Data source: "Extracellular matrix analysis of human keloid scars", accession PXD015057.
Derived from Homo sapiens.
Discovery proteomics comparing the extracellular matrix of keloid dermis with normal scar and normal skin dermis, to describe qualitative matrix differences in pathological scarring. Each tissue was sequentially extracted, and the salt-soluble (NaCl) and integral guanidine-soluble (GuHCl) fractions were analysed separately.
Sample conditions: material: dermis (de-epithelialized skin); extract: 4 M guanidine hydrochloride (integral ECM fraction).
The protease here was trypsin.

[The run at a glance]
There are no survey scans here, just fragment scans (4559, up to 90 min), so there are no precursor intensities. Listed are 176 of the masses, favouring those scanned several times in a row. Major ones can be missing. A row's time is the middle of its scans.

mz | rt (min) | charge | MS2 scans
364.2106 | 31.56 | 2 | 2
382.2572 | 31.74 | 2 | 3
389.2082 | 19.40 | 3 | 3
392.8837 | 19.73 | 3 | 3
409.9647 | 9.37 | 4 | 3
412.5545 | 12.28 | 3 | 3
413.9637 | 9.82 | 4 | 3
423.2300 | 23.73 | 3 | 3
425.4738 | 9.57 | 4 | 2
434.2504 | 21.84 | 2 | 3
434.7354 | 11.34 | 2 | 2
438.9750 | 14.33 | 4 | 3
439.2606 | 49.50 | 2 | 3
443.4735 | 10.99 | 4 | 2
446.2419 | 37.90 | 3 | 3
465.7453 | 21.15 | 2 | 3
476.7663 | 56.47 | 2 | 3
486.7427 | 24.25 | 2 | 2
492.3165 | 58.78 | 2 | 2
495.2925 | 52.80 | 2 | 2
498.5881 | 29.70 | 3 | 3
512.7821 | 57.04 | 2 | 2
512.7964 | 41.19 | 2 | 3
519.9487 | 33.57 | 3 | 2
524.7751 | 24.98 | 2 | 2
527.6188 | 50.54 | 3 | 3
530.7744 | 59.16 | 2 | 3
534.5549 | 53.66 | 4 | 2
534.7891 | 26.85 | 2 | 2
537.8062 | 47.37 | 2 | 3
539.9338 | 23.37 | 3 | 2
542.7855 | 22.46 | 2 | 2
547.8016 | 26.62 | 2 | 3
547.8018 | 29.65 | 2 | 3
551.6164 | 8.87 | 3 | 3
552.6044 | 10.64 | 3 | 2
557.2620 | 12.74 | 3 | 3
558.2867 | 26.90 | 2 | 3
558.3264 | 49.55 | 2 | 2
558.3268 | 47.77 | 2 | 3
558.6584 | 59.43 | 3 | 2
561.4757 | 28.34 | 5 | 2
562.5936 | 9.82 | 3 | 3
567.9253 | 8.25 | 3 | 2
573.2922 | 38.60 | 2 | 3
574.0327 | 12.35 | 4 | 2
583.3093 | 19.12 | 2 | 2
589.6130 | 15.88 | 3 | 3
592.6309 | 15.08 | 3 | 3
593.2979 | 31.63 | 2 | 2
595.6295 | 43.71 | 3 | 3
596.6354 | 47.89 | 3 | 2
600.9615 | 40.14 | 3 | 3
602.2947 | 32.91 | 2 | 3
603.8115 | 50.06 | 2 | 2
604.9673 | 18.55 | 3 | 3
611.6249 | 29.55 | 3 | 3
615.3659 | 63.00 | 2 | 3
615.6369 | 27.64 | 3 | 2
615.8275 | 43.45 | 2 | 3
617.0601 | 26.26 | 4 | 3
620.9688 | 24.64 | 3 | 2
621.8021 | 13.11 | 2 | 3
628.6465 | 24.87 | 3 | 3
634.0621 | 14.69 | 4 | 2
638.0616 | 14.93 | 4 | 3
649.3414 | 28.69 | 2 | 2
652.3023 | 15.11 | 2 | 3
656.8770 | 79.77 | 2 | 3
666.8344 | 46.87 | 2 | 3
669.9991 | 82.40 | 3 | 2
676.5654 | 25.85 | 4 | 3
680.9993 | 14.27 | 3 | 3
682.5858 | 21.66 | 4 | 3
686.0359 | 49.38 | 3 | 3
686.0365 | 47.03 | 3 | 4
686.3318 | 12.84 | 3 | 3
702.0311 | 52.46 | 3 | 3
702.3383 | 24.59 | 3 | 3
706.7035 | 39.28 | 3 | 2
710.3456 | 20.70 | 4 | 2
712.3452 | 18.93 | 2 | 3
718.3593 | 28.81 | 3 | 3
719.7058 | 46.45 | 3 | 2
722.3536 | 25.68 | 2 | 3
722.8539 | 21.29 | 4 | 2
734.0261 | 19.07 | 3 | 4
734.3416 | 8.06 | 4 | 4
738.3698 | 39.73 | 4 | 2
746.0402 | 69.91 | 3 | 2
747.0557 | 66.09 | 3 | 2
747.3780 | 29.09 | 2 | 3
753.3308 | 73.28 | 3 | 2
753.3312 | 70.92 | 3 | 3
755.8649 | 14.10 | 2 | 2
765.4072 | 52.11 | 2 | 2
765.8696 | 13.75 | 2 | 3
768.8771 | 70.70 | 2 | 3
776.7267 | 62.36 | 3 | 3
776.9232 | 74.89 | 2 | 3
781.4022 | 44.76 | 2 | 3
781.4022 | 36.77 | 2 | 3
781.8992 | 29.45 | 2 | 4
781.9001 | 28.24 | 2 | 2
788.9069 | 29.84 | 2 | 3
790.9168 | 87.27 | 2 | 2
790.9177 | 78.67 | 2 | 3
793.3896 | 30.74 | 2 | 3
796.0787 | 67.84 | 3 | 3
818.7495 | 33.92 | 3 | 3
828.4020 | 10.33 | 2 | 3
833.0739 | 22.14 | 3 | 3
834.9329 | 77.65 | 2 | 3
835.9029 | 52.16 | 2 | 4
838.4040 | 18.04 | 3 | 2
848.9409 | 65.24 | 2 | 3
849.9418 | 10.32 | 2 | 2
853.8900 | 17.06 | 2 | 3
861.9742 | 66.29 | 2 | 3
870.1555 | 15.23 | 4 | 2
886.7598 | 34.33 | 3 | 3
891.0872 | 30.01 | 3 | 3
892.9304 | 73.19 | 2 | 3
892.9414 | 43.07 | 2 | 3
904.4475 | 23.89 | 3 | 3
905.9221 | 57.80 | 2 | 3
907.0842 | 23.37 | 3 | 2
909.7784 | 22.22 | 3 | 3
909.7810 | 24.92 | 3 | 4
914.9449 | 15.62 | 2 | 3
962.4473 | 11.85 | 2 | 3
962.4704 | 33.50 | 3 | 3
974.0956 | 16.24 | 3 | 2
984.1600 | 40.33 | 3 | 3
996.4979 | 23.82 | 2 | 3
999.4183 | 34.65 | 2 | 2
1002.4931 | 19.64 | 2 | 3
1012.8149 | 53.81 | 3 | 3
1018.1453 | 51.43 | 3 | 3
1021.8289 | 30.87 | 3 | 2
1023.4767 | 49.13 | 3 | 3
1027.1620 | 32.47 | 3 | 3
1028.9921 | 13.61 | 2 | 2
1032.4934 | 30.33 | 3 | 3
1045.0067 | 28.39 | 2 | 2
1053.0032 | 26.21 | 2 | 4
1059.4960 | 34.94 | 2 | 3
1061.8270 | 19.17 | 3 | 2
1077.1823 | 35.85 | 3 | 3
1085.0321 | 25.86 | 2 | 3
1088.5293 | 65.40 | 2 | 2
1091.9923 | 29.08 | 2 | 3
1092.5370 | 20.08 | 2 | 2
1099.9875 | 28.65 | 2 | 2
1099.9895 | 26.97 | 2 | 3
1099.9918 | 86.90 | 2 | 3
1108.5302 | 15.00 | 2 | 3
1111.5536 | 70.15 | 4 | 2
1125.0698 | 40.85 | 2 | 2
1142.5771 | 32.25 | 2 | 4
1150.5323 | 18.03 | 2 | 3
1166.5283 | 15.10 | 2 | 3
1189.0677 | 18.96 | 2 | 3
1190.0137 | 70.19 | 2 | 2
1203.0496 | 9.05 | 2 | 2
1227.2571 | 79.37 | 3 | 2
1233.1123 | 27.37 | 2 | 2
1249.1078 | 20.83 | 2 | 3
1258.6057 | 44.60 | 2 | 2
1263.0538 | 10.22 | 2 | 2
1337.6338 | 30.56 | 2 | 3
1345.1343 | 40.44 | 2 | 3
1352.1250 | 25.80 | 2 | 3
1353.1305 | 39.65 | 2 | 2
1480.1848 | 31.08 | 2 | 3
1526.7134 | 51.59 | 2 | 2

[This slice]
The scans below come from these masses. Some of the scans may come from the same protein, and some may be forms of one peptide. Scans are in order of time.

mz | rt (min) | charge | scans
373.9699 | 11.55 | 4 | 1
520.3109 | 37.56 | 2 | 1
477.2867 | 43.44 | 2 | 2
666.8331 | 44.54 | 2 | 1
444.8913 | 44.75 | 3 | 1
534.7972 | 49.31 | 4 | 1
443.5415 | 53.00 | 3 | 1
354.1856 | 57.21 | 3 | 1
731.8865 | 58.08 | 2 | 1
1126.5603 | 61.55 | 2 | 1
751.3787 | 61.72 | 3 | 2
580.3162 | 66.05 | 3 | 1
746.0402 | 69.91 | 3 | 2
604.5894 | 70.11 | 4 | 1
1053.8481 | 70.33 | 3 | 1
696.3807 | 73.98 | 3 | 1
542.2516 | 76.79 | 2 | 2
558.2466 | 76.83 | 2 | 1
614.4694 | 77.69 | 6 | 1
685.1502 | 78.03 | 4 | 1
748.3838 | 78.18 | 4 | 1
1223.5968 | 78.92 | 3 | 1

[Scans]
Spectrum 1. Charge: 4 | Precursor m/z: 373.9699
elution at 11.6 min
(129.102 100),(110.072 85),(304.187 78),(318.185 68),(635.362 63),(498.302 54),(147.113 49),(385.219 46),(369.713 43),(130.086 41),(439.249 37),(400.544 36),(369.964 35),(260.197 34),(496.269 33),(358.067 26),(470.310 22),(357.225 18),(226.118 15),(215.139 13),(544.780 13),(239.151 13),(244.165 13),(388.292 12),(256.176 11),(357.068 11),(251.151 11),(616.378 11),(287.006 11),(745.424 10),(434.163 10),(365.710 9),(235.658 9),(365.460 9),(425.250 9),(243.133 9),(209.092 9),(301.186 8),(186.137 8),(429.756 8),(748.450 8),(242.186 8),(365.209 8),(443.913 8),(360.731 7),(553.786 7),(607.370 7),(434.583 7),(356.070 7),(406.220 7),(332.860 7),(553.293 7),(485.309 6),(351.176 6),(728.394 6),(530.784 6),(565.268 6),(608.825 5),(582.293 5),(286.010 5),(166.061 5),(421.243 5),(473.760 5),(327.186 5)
Likeliest peptide: VREIHLENNKLK
Assignment confidence: 0.99
Runners-up: n/a
Source protein: Asporin (ASPN, Q9BXN1)
Ions assigned: imm(H) at 110.07, y(1)-H2O at 129.10, y(1)-NH3 at 130.09, y(1) at 147.11, y(3)-NH3++ at 186.14, internal EI-CO at 215.14, b(2)-NH3 at 239.15, y(2)-H2O at 242.19, internal EI at 243.13, internal IH at 251.15, b(2) at 256.18, y(2) at 260.20, b(5)++ at 318.19, a(3) at 357.23, parent-NH3++++ at 369.71, parent-NH3++++ M+1 at 369.96, b(3) at 385.22, y(3) at 388.29, y(7)-NH3++ at 421.24, y(7)++ at 429.76, b(7)++ at 439.25, a(4) at 470.31, y(4)-NH3 at 485.31, b(8)++ at 496.27, b(4) at 498.30, b(9)-NH3++ at 544.78, b(9)++ at 553.29, a(5) at 607.37, b(10)-NH3++ at 608.83, y(5) at 616.38, b(5) at 635.36, y(6)-NH3 at 728.39, y(6) at 745.42, b(6) at 748.45

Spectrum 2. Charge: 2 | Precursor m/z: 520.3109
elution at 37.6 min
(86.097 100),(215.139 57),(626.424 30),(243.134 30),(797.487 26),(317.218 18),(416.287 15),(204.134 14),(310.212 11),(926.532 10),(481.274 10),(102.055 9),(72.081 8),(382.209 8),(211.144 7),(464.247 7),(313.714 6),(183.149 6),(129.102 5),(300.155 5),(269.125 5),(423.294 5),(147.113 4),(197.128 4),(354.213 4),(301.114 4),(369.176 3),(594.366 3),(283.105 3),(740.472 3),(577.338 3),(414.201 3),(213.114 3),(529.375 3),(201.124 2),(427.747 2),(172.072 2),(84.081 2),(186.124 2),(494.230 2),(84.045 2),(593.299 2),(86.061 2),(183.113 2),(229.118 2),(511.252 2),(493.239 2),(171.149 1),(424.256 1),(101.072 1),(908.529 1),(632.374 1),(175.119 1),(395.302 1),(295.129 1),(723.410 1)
Likeliest peptide: LEGNPIVLGK
Assignment confidence: 0.99
Runners-up: n/a
Source protein: Mimecan (OGN, P20774)
Ions assigned: imm(V) at 72.08, imm(E-H2O) at 84.05, imm(K-NH3) at 84.08, imm(L/I) at 86.10, imm(E) at 102.06, y(1)-H2O at 129.10, y(1) at 147.11, internal GN at 172.07, internal PI-CO at 183.15, y(2)-H2O at 186.12, y(2) at 204.13, internal PI at 211.14, a(2) at 215.14, b(2) at 243.13, internal GNP at 269.13, internal EGN-H2O at 283.11, b(3) at 300.16, internal EGN at 301.11, internal PIV at 310.21, y(6)++ at 313.71, y(3) at 317.22, internal GNPI at 382.21, b(4) at 414.20, y(4) at 416.29, internal PIVL at 423.29, internal NPIV at 424.26, b(5)-H2O at 493.24, b(5)-NH3 at 494.23, b(5) at 511.25, y(5) at 529.38, y(6) at 626.42, b(7) at 723.41, y(7) at 740.47, y(8) at 797.49, y(9)-H2O at 908.53, y(9) at 926.53

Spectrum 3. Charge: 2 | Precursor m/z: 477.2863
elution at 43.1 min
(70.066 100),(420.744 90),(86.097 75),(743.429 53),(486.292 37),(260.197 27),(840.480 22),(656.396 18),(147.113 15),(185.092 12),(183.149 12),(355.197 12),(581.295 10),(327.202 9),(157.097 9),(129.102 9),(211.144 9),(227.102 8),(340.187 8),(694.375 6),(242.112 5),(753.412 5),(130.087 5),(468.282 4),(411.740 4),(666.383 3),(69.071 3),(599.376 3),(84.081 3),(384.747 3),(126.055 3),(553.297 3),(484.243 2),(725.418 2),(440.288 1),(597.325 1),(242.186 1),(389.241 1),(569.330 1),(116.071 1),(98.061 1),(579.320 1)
Likeliest peptide: IPSGLPELK
Assignment confidence: 0.99
Runners-up: n/a
Source protein: Asporin (ASPN, Q9BXN1)
Ions assigned: imm(P) at 70.07, imm(K-NH3) at 84.08, imm(L/I) at 86.10, y(1)-H2O at 129.10, y(1)-NH3 at 130.09, y(1) at 147.11, internal PS-CO at 157.10, a(2) at 183.15, internal PS at 185.09, b(2) at 211.14, internal PE at 227.10, internal PSG at 242.11, y(2)-H2O at 242.19, y(2) at 260.20, a(4) at 327.20, internal LPE at 340.19, b(4) at 355.20, y(3) at 389.24, y(8)-H2O++ at 411.74, y(8)++ at 420.74, a(5) at 440.29, b(5) at 468.28, y(4) at 486.29, internal PSGLPE at 581.30, y(5) at 599.38, y(6) at 656.40, a(7) at 666.38, b(7) at 694.38, y(7)-H2O at 725.42, y(7) at 743.43, y(8) at 840.48

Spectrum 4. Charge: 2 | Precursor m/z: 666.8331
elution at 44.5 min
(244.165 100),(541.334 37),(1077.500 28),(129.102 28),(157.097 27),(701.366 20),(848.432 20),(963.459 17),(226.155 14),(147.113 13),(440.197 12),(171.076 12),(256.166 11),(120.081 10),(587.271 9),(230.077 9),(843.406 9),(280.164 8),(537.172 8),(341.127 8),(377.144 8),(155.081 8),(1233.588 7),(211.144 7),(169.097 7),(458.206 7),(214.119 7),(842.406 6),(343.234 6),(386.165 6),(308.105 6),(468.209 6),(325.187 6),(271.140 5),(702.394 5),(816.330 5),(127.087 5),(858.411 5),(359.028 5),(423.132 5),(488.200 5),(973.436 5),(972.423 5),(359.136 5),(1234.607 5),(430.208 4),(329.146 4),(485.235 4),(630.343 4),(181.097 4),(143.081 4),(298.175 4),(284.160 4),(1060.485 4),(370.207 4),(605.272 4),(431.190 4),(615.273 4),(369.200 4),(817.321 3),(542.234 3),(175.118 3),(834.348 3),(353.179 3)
Likeliest peptide: VGVNDFC(cam)PTVPK
Assignment confidence: 0.99
Runners-up: n/a
Source protein: Asporin (ASPN, Q9BXN1)
Ions assigned: imm(F) at 120.08, a(2) at 129.10, y(1) at 147.11, b(2) at 157.10, internal VN at 214.12, y(2)-H2O at 226.16, internal ND at 230.08, y(2) at 244.17, b(3) at 256.17, internal GVN at 271.14, internal PTV-H2O at 280.16, internal PTV at 298.18, internal FC(cam) at 308.11, internal VND at 329.15, internal C(cam)PT-H2O at 341.13, y(3) at 343.23, b(4)-NH3 at 353.18, internal C(cam)PT at 359.14, b(4) at 370.21, internal NDF at 377.14, internal GVND at 386.17, internal DFC(cam) at 423.13, internal C(cam)PTV at 458.21, b(5)-NH3 at 468.21, b(5) at 485.24, internal NDFC(cam) at 537.17, y(5) at 541.33, b(6)-NH3 at 615.27, y(6) at 701.37, y(7) at 848.43, y(8) at 963.46, b(9)-H2O at 972.42, y(9)-NH3 at 1060.49, y(9) at 1077.50, y(11) at 1233.59

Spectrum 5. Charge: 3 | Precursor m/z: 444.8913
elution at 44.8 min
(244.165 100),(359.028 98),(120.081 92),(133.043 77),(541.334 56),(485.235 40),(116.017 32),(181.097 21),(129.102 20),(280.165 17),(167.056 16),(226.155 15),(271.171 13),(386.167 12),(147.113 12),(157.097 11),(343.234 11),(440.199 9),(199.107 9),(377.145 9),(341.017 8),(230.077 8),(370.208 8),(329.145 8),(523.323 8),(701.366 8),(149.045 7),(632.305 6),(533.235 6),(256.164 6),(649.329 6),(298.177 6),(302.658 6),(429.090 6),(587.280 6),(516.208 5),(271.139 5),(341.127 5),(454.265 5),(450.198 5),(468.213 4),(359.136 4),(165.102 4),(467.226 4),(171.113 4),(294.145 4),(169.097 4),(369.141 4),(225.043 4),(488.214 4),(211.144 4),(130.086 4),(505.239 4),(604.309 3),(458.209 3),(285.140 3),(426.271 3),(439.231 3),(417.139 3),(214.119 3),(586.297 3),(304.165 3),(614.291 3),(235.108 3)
Same neutral mass as scan 4, in a different charge state and at about the same time. The peaks in common include scan 4's b(3), b(4), b(5), y(1), y(2), y(3), y(5) and y(6).
Likeliest peptide: VGVNDFC(cam)PTVPK
Assignment confidence: 0.99
Runners-up: n/a
Source protein: Asporin (ASPN, Q9BXN1)
Ions assigned: imm(F) at 120.08, a(2) at 129.10, y(1)-NH3 at 130.09, imm(C(cam)) at 133.04, y(1) at 147.11, b(2) at 157.10, internal PT-CO at 171.11, internal PT-H2O at 181.10, internal PT at 199.11, internal VN at 214.12, y(2)-H2O at 226.16, internal ND at 230.08, y(2) at 244.17, b(3) at 256.16, internal GVN at 271.14, y(5)++ at 271.17, internal PTV-H2O at 280.17, internal PTV at 298.18, internal VND at 329.15, internal C(cam)PT-H2O at 341.13, y(3) at 343.23, internal C(cam)PT at 359.14, b(4) at 370.21, internal NDF at 377.15, internal GVND at 386.17, y(4)-H2O at 426.27, internal C(cam)PTV at 458.21, b(5)-H2O at 467.23, b(5)-NH3 at 468.21, b(5) at 485.24, y(5)-H2O at 523.32, y(5) at 541.33, a(6) at 604.31, b(6)-H2O at 614.29, b(6) at 632.31, y(6) at 701.37

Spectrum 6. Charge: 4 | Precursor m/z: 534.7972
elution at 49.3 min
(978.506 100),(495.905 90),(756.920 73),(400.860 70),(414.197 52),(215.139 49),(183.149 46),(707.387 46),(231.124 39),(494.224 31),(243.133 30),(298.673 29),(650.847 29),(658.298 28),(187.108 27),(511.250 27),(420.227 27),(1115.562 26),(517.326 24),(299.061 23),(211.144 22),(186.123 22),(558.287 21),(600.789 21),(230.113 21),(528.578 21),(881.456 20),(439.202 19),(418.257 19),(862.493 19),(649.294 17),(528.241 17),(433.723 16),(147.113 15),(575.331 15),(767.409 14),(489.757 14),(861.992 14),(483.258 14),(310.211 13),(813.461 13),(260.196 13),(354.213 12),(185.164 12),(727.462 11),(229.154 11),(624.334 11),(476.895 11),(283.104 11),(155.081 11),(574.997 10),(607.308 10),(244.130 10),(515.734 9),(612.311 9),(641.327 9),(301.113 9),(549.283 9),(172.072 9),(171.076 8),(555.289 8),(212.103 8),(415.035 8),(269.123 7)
Compared with scan 2, this peptide measures about 1096.55 Da heavier. The peaks in common include scan 2's b(2), b(4), b(5) and y(1). Shifted by that mass, divided by the ion's charge: scan 2's y(6)++ to 861.99 (y(15)++ here).
Likeliest peptide: LEGNPIVLGKHPNSFIC(cam)LK
Assignment confidence: 0.99
Runners-up: n/a
Source protein: Mimecan (OGN, P20774)
Ions assigned: y(1) at 147.11, internal GN at 172.07, internal PI-CO at 183.15, internal GK at 186.12, internal PI at 211.14, internal NP at 212.10, a(2) at 215.14, b(2) at 243.13, y(2) at 260.20, internal GNP at 269.12, internal EGN-H2O at 283.10, internal EGN at 301.11, internal PIV at 310.21, b(4) at 414.20, y(3) at 420.23, a(5) at 483.26, y(8)++ at 489.76, b(5)-NH3 at 494.22, b(5) at 511.25, y(9)-H2O++ at 549.28, y(9)++ at 558.29, y(15)+++ at 575.00, y(15)+++ M+1 at 575.33, b(6)-NH3 at 607.31, b(6) at 624.33, y(11)++ at 650.85, y(12)++ at 707.39, y(13)++ at 756.92, y(6) at 767.41, y(14)++ at 813.46, y(15)++ at 861.99, y(15)++ M+1 at 862.49, y(7) at 881.46, y(8) at 978.51, y(9) at 1115.56

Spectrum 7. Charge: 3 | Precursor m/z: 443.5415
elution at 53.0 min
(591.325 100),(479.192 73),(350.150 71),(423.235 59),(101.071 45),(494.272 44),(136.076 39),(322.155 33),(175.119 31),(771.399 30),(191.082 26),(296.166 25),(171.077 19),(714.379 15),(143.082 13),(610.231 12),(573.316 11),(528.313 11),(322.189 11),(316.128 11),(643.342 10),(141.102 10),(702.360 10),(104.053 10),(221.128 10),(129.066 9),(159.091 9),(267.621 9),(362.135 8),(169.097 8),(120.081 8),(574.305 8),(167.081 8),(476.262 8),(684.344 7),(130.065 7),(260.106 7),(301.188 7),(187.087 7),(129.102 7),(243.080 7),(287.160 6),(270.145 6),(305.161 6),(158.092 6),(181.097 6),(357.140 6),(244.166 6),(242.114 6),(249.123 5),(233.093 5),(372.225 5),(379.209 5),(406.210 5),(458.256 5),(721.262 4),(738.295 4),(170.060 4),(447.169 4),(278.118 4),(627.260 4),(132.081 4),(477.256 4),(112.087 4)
Likeliest peptide: YWEMQPATFR
Assignment confidence: 0.99
Runners-up: n/a
Source protein: Asporin (ASPN, Q9BXN1)
Ions assigned: imm(Q) at 101.07, imm(M) at 104.05, imm(R-NH3) at 112.09, imm(F) at 120.08, imm(Y) at 136.08, internal PA-CO at 141.10, y(1)-NH3 at 158.09, imm(W) at 159.09, internal PA at 169.10, y(1) at 175.12, internal TF-CO at 221.13, internal TF at 249.12, internal MQ at 260.11, internal PAT at 270.15, y(5)-H2O++ at 287.16, y(5)++ at 296.17, y(2)-NH3 at 305.16, internal WE at 316.13, a(2) at 322.16, y(2) at 322.19, b(2) at 350.15, y(3)-NH3 at 406.21, y(3) at 423.24, internal WEM at 447.17, y(4)-H2O at 476.26, b(3) at 479.19, y(4) at 494.27, y(5)-H2O at 573.32, y(5) at 591.33, b(4) at 610.23, y(6)-NH3 at 702.36, b(5)-NH3 at 721.26, b(5) at 738.30

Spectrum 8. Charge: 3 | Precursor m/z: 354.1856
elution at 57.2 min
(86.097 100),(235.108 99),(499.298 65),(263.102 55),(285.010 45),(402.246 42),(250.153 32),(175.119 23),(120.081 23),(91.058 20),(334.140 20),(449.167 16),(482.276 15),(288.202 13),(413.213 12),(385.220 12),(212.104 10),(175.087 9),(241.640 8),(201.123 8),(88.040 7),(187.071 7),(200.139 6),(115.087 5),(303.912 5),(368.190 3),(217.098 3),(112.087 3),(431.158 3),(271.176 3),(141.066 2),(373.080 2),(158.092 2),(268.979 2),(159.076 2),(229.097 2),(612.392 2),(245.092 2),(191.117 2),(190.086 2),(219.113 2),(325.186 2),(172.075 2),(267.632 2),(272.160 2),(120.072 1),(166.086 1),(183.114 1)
Likeliest peptide: DFADIPNLR
Assignment confidence: 0.99
Runners-up: n/a
Source protein: Mimecan (OGN, P20774)
Ions assigned: imm(L/I) at 86.10, a(1) at 88.04, imm(R-NH3) at 112.09, imm(F) at 120.08, y(1)-NH3 at 158.09, internal AD-CO at 159.08, y(1) at 175.12, internal AD at 187.07, internal FA-CO at 191.12, internal PN at 212.10, internal FA at 219.11, a(2) at 235.11, y(4)-NH3++ at 241.64, b(2)-H2O at 245.09, y(4)++ at 250.15, b(2) at 263.10, y(2)-NH3 at 271.18, y(2) at 288.20, internal IPN at 325.19, b(3) at 334.14, y(3)-NH3 at 385.22, y(3) at 402.25, b(4)-H2O at 431.16, b(4) at 449.17, y(4)-NH3 at 482.28, y(4) at 499.30

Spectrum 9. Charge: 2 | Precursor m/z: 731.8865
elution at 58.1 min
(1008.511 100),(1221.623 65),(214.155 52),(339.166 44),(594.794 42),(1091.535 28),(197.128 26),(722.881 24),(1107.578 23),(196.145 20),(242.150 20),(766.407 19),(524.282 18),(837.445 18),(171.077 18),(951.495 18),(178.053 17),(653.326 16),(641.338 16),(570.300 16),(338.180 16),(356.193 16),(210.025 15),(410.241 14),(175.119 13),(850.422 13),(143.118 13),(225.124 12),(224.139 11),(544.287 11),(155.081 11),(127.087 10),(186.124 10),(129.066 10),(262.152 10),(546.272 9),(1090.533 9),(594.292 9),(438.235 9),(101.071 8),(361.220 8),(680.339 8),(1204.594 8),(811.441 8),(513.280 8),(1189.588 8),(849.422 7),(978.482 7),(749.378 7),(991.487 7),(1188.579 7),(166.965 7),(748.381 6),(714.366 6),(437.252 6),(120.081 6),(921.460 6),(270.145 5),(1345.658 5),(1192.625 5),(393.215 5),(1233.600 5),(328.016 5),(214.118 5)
Likeliest peptide: QINVGNALEYVSR
Assignment confidence: 0.99
Runners-up: n/a
Source protein: Collagen alpha-3(VI) chain (COL6A3, P12111)
Ions assigned: a(1) at 101.07, y(1) at 175.12, internal NV-CO at 186.12, internal NV at 214.12, a(2) at 214.16, b(2)-H2O at 224.14, b(2)-NH3 at 225.12, b(2) at 242.15, y(2) at 262.15, b(3)-H2O at 338.18, b(3)-NH3 at 339.17, b(3) at 356.19, y(3) at 361.22, b(4)-H2O at 437.25, b(4)-NH3 at 438.24, y(4) at 524.28, y(5) at 653.33, b(7)-NH3 at 680.34, parent-H2O++ at 722.88, y(6)-NH3 at 749.38, y(6) at 766.41, y(7) at 837.45, y(8) at 951.50, y(9)-NH3 at 991.49, y(9) at 1008.51, y(10) at 1107.58, y(11)-NH3 at 1204.59, y(11) at 1221.62

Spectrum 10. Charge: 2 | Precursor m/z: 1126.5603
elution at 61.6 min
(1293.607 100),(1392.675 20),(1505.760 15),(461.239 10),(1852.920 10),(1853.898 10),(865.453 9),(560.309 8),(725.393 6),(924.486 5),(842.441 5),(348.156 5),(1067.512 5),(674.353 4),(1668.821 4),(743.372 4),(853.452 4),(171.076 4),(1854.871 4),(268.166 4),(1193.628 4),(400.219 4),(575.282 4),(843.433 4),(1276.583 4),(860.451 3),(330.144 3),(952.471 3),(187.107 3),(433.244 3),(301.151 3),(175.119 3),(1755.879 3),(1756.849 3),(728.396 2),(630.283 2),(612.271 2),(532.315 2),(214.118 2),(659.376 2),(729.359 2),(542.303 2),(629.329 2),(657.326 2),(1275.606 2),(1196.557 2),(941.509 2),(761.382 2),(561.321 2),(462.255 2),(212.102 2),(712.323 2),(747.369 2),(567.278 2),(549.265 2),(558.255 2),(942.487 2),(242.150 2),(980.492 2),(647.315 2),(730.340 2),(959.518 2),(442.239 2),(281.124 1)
Likeliest peptide: VSVNPSYLVPESDYTNNVVR
Assignment confidence: 0.99
Runners-up: n/a
Source protein: Protein-lysine 6-oxidase (LOX, P28300)
Ions assigned: y(1) at 175.12, b(2) at 187.11, internal NP at 212.10, internal VN at 214.12, b(3)-H2O at 268.17, internal SVN at 301.15, internal PSY-H2O at 330.14, internal PSY at 348.16, b(4) at 400.22, internal PSYL at 461.24, internal PSYLV at 560.31, b(6)-NH3 at 567.28, b(7)-H2O at 729.36, b(7)-NH3 at 730.34, b(7) at 747.37, b(8)-H2O at 842.44, b(8)-NH3 at 843.43, b(8) at 860.45, y(7) at 865.45, b(9)-H2O at 941.51, b(9)-NH3 at 942.49, b(9) at 959.52, y(9) at 1067.51, y(10) at 1196.56, y(11)-H2O at 1275.61, y(11)-NH3 at 1276.58, y(11) at 1293.61, y(12) at 1392.68, y(13) at 1505.76, y(14) at 1668.82, y(16) at 1852.92

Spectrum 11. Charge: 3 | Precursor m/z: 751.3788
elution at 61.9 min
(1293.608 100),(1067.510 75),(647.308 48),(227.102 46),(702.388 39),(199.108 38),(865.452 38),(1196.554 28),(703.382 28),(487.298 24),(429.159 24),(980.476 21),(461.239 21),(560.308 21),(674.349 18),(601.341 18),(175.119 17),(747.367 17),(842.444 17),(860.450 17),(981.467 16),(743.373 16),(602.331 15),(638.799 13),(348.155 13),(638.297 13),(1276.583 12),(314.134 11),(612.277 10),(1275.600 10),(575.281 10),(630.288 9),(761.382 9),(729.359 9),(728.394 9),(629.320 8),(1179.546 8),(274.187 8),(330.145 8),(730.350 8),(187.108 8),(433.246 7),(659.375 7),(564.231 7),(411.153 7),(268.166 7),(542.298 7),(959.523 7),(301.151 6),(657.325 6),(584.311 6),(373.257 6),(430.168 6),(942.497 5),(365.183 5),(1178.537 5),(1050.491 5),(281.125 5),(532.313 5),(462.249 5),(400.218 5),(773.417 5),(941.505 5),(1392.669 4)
The same neutral mass as scan 10, in a different charge state and at about the same time. Recurring here: that scan's b(8), b(9), y(1), y(7), y(9), y(10), y(11) and y(12).
Likeliest peptide: VSVNPSYLVPESDYTNNVVR
Assignment confidence: 0.99
Runners-up: n/a
Source protein: Protein-lysine 6-oxidase (LOX, P28300)
Ions assigned: y(1) at 175.12, b(2) at 187.11, internal PE-CO at 199.11, internal PE at 227.10, b(3)-H2O at 268.17, y(2) at 274.19, internal SVN at 301.15, internal PES at 314.13, internal PSY-H2O at 330.15, internal PSY at 348.16, y(3) at 373.26, b(4) at 400.22, internal PESD at 429.16, internal PSYL at 461.24, y(4) at 487.30, internal PSYLV at 560.31, y(5) at 601.34, y(11)-H2O++ at 638.30, y(11)-NH3++ at 638.80, y(11)++ at 647.31, y(6) at 702.39, b(7)-H2O at 729.36, b(7) at 747.37, b(8)-H2O at 842.44, b(8) at 860.45, y(7) at 865.45, b(9)-H2O at 941.51, b(9)-NH3 at 942.50, b(9) at 959.52, y(8) at 980.48, y(9)-NH3 at 1050.49, y(9) at 1067.51, y(10)-H2O at 1178.54, y(10) at 1196.55, y(11)-H2O at 1275.60, y(11)-NH3 at 1276.58, y(11) at 1293.61, y(12) at 1392.67

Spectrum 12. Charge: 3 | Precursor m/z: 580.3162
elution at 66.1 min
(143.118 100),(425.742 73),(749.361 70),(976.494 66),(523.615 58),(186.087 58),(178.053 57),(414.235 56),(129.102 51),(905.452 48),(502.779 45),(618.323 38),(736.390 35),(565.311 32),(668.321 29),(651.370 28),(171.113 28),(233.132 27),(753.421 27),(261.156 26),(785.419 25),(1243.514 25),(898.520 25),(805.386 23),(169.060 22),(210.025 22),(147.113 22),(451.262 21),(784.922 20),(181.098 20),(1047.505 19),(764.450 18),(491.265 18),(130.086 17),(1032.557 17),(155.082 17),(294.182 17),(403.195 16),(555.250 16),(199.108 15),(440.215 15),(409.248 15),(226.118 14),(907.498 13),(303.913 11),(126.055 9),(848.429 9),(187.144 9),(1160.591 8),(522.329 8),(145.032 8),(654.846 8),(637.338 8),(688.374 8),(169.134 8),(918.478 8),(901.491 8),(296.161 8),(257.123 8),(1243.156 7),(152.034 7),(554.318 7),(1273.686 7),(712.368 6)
Likeliest peptide: none found

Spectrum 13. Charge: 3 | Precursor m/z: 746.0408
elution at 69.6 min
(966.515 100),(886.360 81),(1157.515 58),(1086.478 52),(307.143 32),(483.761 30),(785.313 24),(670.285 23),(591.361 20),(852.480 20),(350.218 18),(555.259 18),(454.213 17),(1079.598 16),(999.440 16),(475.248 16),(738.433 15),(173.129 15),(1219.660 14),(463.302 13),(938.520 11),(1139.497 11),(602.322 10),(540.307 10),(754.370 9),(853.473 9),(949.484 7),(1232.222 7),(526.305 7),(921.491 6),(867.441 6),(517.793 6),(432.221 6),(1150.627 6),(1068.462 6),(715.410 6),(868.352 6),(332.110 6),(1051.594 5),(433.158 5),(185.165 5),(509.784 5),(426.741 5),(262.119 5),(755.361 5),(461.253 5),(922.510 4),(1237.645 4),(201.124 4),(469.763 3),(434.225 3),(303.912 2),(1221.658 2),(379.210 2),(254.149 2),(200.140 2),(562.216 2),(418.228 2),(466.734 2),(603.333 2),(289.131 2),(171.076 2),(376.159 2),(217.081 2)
Likeliest peptide: VIHLQFNNIASITDDTFC(cam)K
Assignment confidence: 0.99
Runners-up: n/a
Source protein: Mimecan (OGN, P20774)
Ions assigned: internal SI-CO at 173.13, a(2) at 185.17, internal SI at 201.12, internal TD at 217.08, internal FN at 262.12, y(2)-H2O at 289.13, y(2) at 307.14, internal TDD at 332.11, b(3) at 350.22, internal FNN at 376.16, internal HLQ at 379.21, b(7)-NH3++ at 418.23, b(7)++ at 426.74, internal TDDT at 433.16, y(3) at 454.21, b(4) at 463.30, b(8)-NH3++ at 475.25, b(8)++ at 483.76, b(9)++ at 540.31, y(4) at 555.26, b(5) at 591.36, y(5) at 670.29, b(6) at 738.43, y(6) at 785.31, b(7) at 852.48, y(7)-H2O at 868.35, y(7) at 886.36, a(8) at 938.52, b(8)-NH3 at 949.48, b(8) at 966.52, y(8) at 999.44, y(9)-H2O at 1068.46, b(9) at 1079.60, y(9) at 1086.48, y(10)-H2O at 1139.50, b(10) at 1150.63, y(10) at 1157.52, b(11)-H2O at 1219.66

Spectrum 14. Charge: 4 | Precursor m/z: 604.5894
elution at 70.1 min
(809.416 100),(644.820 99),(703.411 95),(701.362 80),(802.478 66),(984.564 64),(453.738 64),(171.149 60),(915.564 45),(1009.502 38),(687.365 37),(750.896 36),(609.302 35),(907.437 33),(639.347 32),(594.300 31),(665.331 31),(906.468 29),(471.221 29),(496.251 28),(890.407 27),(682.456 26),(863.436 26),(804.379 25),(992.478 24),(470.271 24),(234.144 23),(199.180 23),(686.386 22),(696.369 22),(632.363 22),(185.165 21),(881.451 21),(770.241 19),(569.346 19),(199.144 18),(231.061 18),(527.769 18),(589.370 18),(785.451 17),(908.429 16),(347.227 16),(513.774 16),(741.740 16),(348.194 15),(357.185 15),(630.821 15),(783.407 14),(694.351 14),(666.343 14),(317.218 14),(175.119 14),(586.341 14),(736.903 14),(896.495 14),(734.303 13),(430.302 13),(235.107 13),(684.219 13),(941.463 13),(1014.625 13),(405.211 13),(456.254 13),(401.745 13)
Likeliest peptide: DDFKGLQHLYALVLVNNKISK
Assignment confidence: 0.99
Runners-up: n/a
Source protein: Biglycan (BGN, P21810)
Ions assigned: b(2) at 231.06, y(2) at 234.14, y(3) at 347.23, internal LYA at 348.19, internal NNK at 357.19, y(7)++ at 401.75, internal VNNK at 456.25, internal NNKI at 470.27, b(8)++ at 471.22, b(9)++ at 527.77, y(5) at 589.37, b(10)++ at 609.30, b(11)++ at 644.82, y(6)-NH3 at 686.39, b(12)++ at 701.36, y(6) at 703.41, b(13)++ at 750.90, y(7)-NH3 at 785.45, y(7) at 802.48, b(7) at 804.38, y(8) at 915.56, y(9) at 1014.63

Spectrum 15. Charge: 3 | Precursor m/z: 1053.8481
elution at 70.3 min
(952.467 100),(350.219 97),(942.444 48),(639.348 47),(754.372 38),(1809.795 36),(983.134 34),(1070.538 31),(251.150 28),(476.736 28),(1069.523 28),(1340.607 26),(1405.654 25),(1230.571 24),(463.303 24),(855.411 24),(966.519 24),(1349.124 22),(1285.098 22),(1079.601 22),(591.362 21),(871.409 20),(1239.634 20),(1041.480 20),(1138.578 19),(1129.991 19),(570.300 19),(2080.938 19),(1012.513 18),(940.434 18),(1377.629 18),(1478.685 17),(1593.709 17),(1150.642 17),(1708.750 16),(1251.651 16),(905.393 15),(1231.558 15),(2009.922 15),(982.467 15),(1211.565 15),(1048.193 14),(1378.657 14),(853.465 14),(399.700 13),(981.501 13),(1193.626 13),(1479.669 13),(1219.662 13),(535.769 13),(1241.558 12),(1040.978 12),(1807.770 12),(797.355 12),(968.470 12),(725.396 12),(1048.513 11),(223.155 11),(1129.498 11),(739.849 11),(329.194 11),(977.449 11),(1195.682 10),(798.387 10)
Likeliest peptide: VIHLQFNNIASITDDTFC(cam)KAN(deam)DTSYIR as its M+2 isotope
Assignment confidence: 0.90
Runners-up: n/a
Source protein: Mimecan (OGN, P20774)
Ions assigned: b(3) at 350.22, b(4) at 463.30, b(5) at 591.36, y(5) at 639.35, y(6) at 754.37, y(8) at 940.43, b(8) at 966.52, y(25)+++ at 982.47, b(9) at 1079.60, b(10) at 1150.64, b(11)-H2O at 1219.66, y(15) at 1807.77

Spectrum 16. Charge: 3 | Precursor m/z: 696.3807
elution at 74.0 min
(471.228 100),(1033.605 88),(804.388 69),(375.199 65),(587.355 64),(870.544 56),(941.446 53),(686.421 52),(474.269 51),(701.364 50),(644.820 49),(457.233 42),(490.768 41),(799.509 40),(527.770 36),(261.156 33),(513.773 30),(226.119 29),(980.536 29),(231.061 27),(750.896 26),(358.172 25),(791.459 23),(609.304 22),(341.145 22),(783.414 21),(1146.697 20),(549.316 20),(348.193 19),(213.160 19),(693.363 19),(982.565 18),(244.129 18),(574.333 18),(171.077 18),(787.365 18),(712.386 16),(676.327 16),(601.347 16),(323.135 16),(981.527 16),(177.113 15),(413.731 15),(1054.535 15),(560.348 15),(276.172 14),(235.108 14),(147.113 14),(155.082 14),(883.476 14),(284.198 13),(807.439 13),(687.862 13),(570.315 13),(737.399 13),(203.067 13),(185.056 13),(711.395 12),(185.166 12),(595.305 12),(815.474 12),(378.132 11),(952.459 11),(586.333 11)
Relative to scan 14, the neutral mass is about 328.21 Da lighter. Recurring here: scan 14's b(2), b(7), b(8)++, b(9)++, b(10)++, b(11)++, b(12)++ and b(13)++. Moved by the same mass: that scan's y(5) to 261.16 (y(2) here), y(6) to 375.20 (y(3) here), y(7) to 474.27 (y(4) here), y(8) to 587.36 (y(5) here), y(9) to 686.42 (y(6) here).
Likeliest peptide: DDFKGLQHLYALVLVNNK
Assignment confidence: 0.99
Runners-up: n/a
Source protein: Biglycan (BGN, P21810)
Ions assigned: y(1) at 147.11, internal LV-CO at 185.17, a(2) at 203.07, internal LV at 213.16, b(2) at 231.06, internal YA at 235.11, y(2)-NH3 at 244.13, y(2) at 261.16, internal FK at 276.17, internal ALV at 284.20, internal LYA at 348.19, y(3)-NH3 at 358.17, y(3) at 375.20, b(3) at 378.13, b(8)++ at 471.23, y(4) at 474.27, b(9)++ at 527.77, y(5) at 587.36, b(10)++ at 609.30, b(11)++ at 644.82, b(6) at 676.33, y(6) at 686.42, b(12)++ at 701.36, b(13)++ at 750.90, b(7)-NH3 at 787.37, y(14)++ at 791.46, y(7) at 799.51, b(7) at 804.39, b(14)++ at 807.44, y(8) at 870.54, b(8) at 941.45, y(9) at 1033.61, b(9) at 1054.54, y(10) at 1146.70

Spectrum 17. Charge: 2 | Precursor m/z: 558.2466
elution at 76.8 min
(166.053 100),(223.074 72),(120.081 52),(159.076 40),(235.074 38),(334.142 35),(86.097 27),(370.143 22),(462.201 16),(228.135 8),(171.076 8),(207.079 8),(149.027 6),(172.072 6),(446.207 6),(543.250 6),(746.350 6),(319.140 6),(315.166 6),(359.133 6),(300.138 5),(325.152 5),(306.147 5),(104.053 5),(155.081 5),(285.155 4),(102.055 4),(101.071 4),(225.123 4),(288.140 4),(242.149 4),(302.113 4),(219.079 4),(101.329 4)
Likeliest peptide: M(ox)SVQLGNFGM(ox)
Assignment confidence: 0.99
Runners-up: n/a
Source protein: Asporin (ASPN, Q9BXN1)
Ions assigned: imm(L/I) at 86.10, imm(Q) at 101.07, y(1)-CH4SO at 102.06, imm(M) at 104.05, imm(F) at 120.08, y(2)-CH4SO at 159.08, y(1) at 166.05, b(2)-CH4SO at 171.08, internal GN at 172.07, a(2) at 207.08, y(2) at 223.07, internal VQ at 228.14, b(2) at 235.07, internal QL at 242.15, internal LGN at 285.16, a(3) at 306.15, internal SVQ at 315.17, internal GNF at 319.14, b(3) at 334.14, y(3) at 370.14, b(4) at 462.20, b(7) at 746.35

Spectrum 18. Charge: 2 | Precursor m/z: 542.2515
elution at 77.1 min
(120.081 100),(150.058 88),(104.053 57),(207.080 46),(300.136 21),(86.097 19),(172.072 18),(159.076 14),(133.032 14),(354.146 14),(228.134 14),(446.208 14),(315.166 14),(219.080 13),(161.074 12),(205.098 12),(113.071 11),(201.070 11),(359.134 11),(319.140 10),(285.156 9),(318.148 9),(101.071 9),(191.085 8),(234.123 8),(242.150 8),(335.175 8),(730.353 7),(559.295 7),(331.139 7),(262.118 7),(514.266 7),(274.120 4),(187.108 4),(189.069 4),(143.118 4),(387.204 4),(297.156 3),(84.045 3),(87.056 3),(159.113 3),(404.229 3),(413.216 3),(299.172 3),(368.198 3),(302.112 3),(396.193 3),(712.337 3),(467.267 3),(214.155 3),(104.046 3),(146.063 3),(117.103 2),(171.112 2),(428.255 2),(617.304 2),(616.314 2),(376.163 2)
Likeliest peptide: MSVQLGNFGM
Assignment confidence: 0.99
Runners-up: n/a
Source protein: Asporin (ASPN, Q9BXN1)
Ions assigned: imm(Q-NH3) at 84.05, imm(L/I) at 86.10, imm(N) at 87.06, imm(Q) at 101.07, imm(M) at 104.05, imm(F) at 120.08, internal LG-CO at 143.12, y(1) at 150.06, internal SV-CO at 159.11, internal LG at 171.11, internal GN at 172.07, internal SV at 187.11, y(2)-H2O at 189.07, a(2) at 191.09, b(2)-H2O at 201.07, internal FG at 205.10, y(2) at 207.08, internal QL-CO at 214.16, b(2) at 219.08, internal VQ at 228.13, internal NF-CO at 234.12, internal QL at 242.15, internal NF at 262.12, internal LGN at 285.16, internal SVQ-H2O at 297.16, internal QLG at 299.17, b(3)-H2O at 300.14, internal SVQ at 315.17, b(3) at 318.15, internal GNF at 319.14, y(3) at 354.15, internal GNFG at 376.16, internal QLGN at 413.22, b(4) at 446.21, b(5) at 559.30, b(6) at 616.31, b(7)-H2O at 712.34, b(7) at 730.35

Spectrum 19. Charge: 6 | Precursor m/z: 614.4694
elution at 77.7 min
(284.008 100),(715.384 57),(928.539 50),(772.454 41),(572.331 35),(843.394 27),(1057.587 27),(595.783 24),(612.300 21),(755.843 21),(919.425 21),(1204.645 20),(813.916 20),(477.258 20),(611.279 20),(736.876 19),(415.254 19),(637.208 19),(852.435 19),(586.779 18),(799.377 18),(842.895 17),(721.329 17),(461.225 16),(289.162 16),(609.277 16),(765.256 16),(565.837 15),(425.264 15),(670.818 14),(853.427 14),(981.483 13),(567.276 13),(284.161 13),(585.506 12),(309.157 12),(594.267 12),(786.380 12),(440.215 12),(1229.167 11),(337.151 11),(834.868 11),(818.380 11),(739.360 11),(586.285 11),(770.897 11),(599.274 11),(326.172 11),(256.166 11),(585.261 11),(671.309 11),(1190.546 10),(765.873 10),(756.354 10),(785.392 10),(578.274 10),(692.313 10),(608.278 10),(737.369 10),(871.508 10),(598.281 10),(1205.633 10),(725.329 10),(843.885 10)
Likeliest peptide: GM(ox)NALHVLEM(ox)SANPLDNNGIEPGAFEGVTVFHIR
Assignment confidence: 0.90
Runners-up: n/a
Source protein: Asporin (ASPN, Q9BXN1)
Ions assigned: internal PLD at 326.17, y(3) at 425.26, internal NPLD at 440.22, y(13)+++ at 477.26, y(4) at 572.33, b(11)-H2O++ at 599.27, b(11)++ at 608.28, internal PLDNNG at 611.28, b(13)-NH3++ at 692.31, y(13)++ at 715.38, b(7) at 739.36, y(14)-H2O++ at 770.90, y(6) at 772.45, b(8) at 852.44, y(7) at 871.51, y(8) at 928.54, b(9) at 981.48, y(9) at 1057.59, y(10) at 1204.65

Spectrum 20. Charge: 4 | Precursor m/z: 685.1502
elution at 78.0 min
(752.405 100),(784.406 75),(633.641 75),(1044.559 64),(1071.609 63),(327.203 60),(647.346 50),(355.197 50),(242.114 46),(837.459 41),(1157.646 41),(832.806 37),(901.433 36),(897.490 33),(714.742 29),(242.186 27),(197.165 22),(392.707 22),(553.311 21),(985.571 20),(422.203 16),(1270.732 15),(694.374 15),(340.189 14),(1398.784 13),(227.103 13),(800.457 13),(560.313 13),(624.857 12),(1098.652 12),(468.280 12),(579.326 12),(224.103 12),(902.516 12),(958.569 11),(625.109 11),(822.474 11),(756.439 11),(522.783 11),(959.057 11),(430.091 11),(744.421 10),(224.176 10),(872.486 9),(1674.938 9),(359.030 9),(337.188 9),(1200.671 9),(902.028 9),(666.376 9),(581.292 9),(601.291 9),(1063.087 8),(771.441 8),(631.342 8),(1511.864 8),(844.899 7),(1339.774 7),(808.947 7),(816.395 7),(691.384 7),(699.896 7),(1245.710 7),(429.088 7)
Likeliest peptide: KIPSGLPELKYLQIIFLHSNSIAR
Assignment confidence: 0.99
Runners-up: n/a
Source protein: Asporin (ASPN, Q9BXN1)
Ions assigned: internal PSG-H2O at 224.10, b(2)-H2O at 224.18, internal PE at 227.10, internal PSG at 242.11, b(2) at 242.19, internal LPE at 340.19, internal IPSG at 355.20, y(7)++ at 392.71, b(9)++ at 468.28, y(9)++ at 522.78, y(5) at 560.31, y(10)++ at 579.33, internal PSGLPE at 581.29, y(22)++++ at 624.86, y(22)++++ M+1 at 625.11, internal PELKY at 631.34, y(6) at 647.35, y(12)-NH3++ at 691.38, y(12)++ at 699.90, y(18)+++ at 714.74, y(13)++ at 756.44, y(20)+++ at 771.44, y(7) at 784.41, y(21)+++ at 800.46, b(8) at 822.47, y(22)+++ at 832.81, y(8) at 897.49, y(15)++ at 902.03, y(16)++ at 958.57, y(9) at 1044.56, y(18)-NH3++ at 1063.09, y(18)++ at 1071.61, y(10) at 1157.65, y(11) at 1270.73, y(12) at 1398.78, y(13) at 1511.86, y(14) at 1674.94

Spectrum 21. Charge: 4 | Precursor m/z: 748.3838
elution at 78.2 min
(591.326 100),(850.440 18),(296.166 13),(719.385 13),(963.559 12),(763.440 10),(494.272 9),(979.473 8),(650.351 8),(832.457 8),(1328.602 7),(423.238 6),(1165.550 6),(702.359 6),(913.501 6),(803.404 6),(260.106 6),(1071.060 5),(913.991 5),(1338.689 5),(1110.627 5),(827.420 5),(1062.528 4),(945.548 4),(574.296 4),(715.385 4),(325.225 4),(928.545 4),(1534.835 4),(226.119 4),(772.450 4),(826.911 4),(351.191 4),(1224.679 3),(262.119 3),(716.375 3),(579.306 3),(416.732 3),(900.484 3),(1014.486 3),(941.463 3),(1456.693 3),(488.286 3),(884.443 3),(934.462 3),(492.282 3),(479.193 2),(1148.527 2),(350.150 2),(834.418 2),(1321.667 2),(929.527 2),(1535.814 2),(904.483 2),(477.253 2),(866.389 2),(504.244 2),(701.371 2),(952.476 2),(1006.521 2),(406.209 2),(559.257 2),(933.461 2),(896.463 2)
Compared with scan 7, this peptide measures about 1661.90 Da heavier. Recurring here: scan 7's y(3), y(4), y(5) and y(5)++.
Likeliest peptide: KSLYSAISLFNNPVKYWEMQPATFR
Assignment confidence: 0.99
Runners-up: n/a
Source protein: Asporin (ASPN, Q9BXN1)
Ions assigned: internal QP at 226.12, internal MQ at 260.11, internal FN at 262.12, y(5)++ at 296.17, internal PVK at 325.23, internal YW at 350.15, y(6)-H2O++ at 351.19, y(3)-NH3 at 406.21, b(8)-H2O++ at 416.73, y(3) at 423.24, y(4)-NH3 at 477.25, internal YWE at 479.19, internal PVKY at 488.29, b(4) at 492.28, y(4) at 494.27, y(5)-NH3 at 574.30, b(5) at 579.31, y(5) at 591.33, b(6) at 650.35, y(6)-H2O at 701.37, y(6)-NH3 at 702.36, y(6) at 719.39, b(7) at 763.44, y(13)++ at 826.91, b(8)-H2O at 832.46, y(7) at 850.44, b(16)-H2O++ at 904.48, b(16)++ at 913.50, b(9)-H2O at 945.55, b(9) at 963.56, y(8) at 979.47, b(17)++ at 1006.52, y(16)++ at 1014.49, b(18)-NH3++ at 1062.53, b(18)++ at 1071.06, b(10) at 1110.63, y(9)-NH3 at 1148.53, y(9) at 1165.55, b(11) at 1224.68, b(12)-NH3 at 1321.67, y(10) at 1328.60, b(12) at 1338.69, y(11) at 1456.69, b(14) at 1534.84

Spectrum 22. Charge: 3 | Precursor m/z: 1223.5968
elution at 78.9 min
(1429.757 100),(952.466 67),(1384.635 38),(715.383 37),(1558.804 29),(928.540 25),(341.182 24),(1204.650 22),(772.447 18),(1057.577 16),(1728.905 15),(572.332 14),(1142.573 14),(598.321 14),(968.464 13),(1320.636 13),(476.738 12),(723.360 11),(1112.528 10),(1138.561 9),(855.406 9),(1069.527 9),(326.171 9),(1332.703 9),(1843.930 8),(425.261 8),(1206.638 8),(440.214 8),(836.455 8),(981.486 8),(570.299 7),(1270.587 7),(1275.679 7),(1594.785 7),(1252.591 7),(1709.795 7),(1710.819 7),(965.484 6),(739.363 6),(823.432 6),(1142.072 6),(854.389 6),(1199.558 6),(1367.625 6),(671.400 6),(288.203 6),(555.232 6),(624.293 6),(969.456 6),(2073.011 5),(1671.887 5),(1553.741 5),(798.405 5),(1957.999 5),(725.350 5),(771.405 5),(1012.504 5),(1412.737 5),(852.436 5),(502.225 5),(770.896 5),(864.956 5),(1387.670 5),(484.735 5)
Likeliest peptide: GMNALHVLEM(ox)SANPLDNN(deam)GIEPGAFEGVTVFHIR as its M+2 isotope
Assignment confidence: 0.90
Runners-up: n/a
Source protein: Asporin (ASPN, Q9BXN1)
Ions assigned: y(2) at 288.20, internal PLD at 326.17, y(3) at 425.26, internal NPLD at 440.21, y(4) at 572.33, b(6) at 624.29, y(5) at 671.40, y(13)++ at 715.38, b(7) at 723.36, y(14)-H2O++ at 770.90, y(6) at 772.45, b(8) at 836.46, b(16)++ at 855.41, y(16)++ at 864.96, y(8) at 928.54, b(9) at 965.48, y(9) at 1057.58, b(10) at 1112.53, y(21)++ at 1142.07, y(21)++ M+1 at 1142.57, b(11) at 1199.56, y(10) at 1204.65, b(12)-H2O at 1252.59, b(12) at 1270.59, y(11) at 1275.68, b(13)-CH4SO at 1320.64, y(12) at 1332.70, b(13)-NH3 at 1367.63, b(13) at 1384.64, y(13)-NH3 at 1412.74, y(13) at 1429.76, y(14) at 1558.80, b(15) at 1594.79, y(15) at 1671.89, b(16) at 1709.80, y(16) at 1728.91, y(17) at 1843.93, y(18) at 1958.00, y(19) at 2073.01

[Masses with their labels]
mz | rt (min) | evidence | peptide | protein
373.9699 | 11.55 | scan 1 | VREIHLENNKLK | ASPN
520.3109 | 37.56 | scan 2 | LEGNPIVLGK | OGN
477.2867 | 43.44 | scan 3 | IPSGLPELK | ASPN
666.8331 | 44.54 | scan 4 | VGVNDFC(cam)PTVPK | ASPN
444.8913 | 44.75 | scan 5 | VGVNDFC(cam)PTVPK | ASPN
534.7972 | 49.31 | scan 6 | LEGNPIVLGKHPNSFIC(cam)LK | OGN
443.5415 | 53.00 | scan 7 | YWEMQPATFR | ASPN
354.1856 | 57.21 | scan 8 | DFADIPNLR | OGN
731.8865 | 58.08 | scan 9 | QINVGNALEYVSR | COL6A3
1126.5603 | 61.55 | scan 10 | VSVNPSYLVPESDYTNNVVR | LOX
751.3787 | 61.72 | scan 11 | VSVNPSYLVPESDYTNNVVR | LOX
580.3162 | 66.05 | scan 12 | unassigned | -
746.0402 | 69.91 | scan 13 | VIHLQFNNIASITDDTFC(cam)K | OGN
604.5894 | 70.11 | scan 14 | DDFKGLQHLYALVLVNNKISK | BGN
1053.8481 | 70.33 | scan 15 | VIHLQFNNIASITDDTFC(cam)KAN(deam)DTSYIR as its M+2 isotope | OGN
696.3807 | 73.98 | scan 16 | DDFKGLQHLYALVLVNNK | BGN
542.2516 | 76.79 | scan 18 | MSVQLGNFGM | ASPN
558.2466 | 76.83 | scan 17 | M(ox)SVQLGNFGM(ox) | ASPN
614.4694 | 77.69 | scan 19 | GM(ox)NALHVLEM(ox)SANPLDNNGIEPGAFEGVTVFHIR | ASPN
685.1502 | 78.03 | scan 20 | KIPSGLPELKYLQIIFLHSNSIAR | ASPN
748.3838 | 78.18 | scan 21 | KSLYSAISLFNNPVKYWEMQPATFR | ASPN
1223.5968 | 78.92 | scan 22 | GMNALHVLEM(ox)SANPLDNN(deam)GIEPGAFEGVTVFHIR as its M+2 isotope | ASPN

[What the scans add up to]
- Scans 1, 3, 4, 5, 7, 17, 18, 19, 20, 21 and 22: 8 peptides of Asporin (ASPN, Q9BXN1). These scans cover residues 193-226, 291-338, 341-365 and 371-380 of its 380 residues.
- Scans 2, 6, 8, 13 and 15: 5 peptides of Mimecan (OGN, P20774). These scans cover residues 138-146, 238-264 and 272-290 of its 298 residues.
- Scans 14 and 16: 2 peptides of Biglycan (BGN, P21810). These scans cover residues 108-128 of its 368 residues.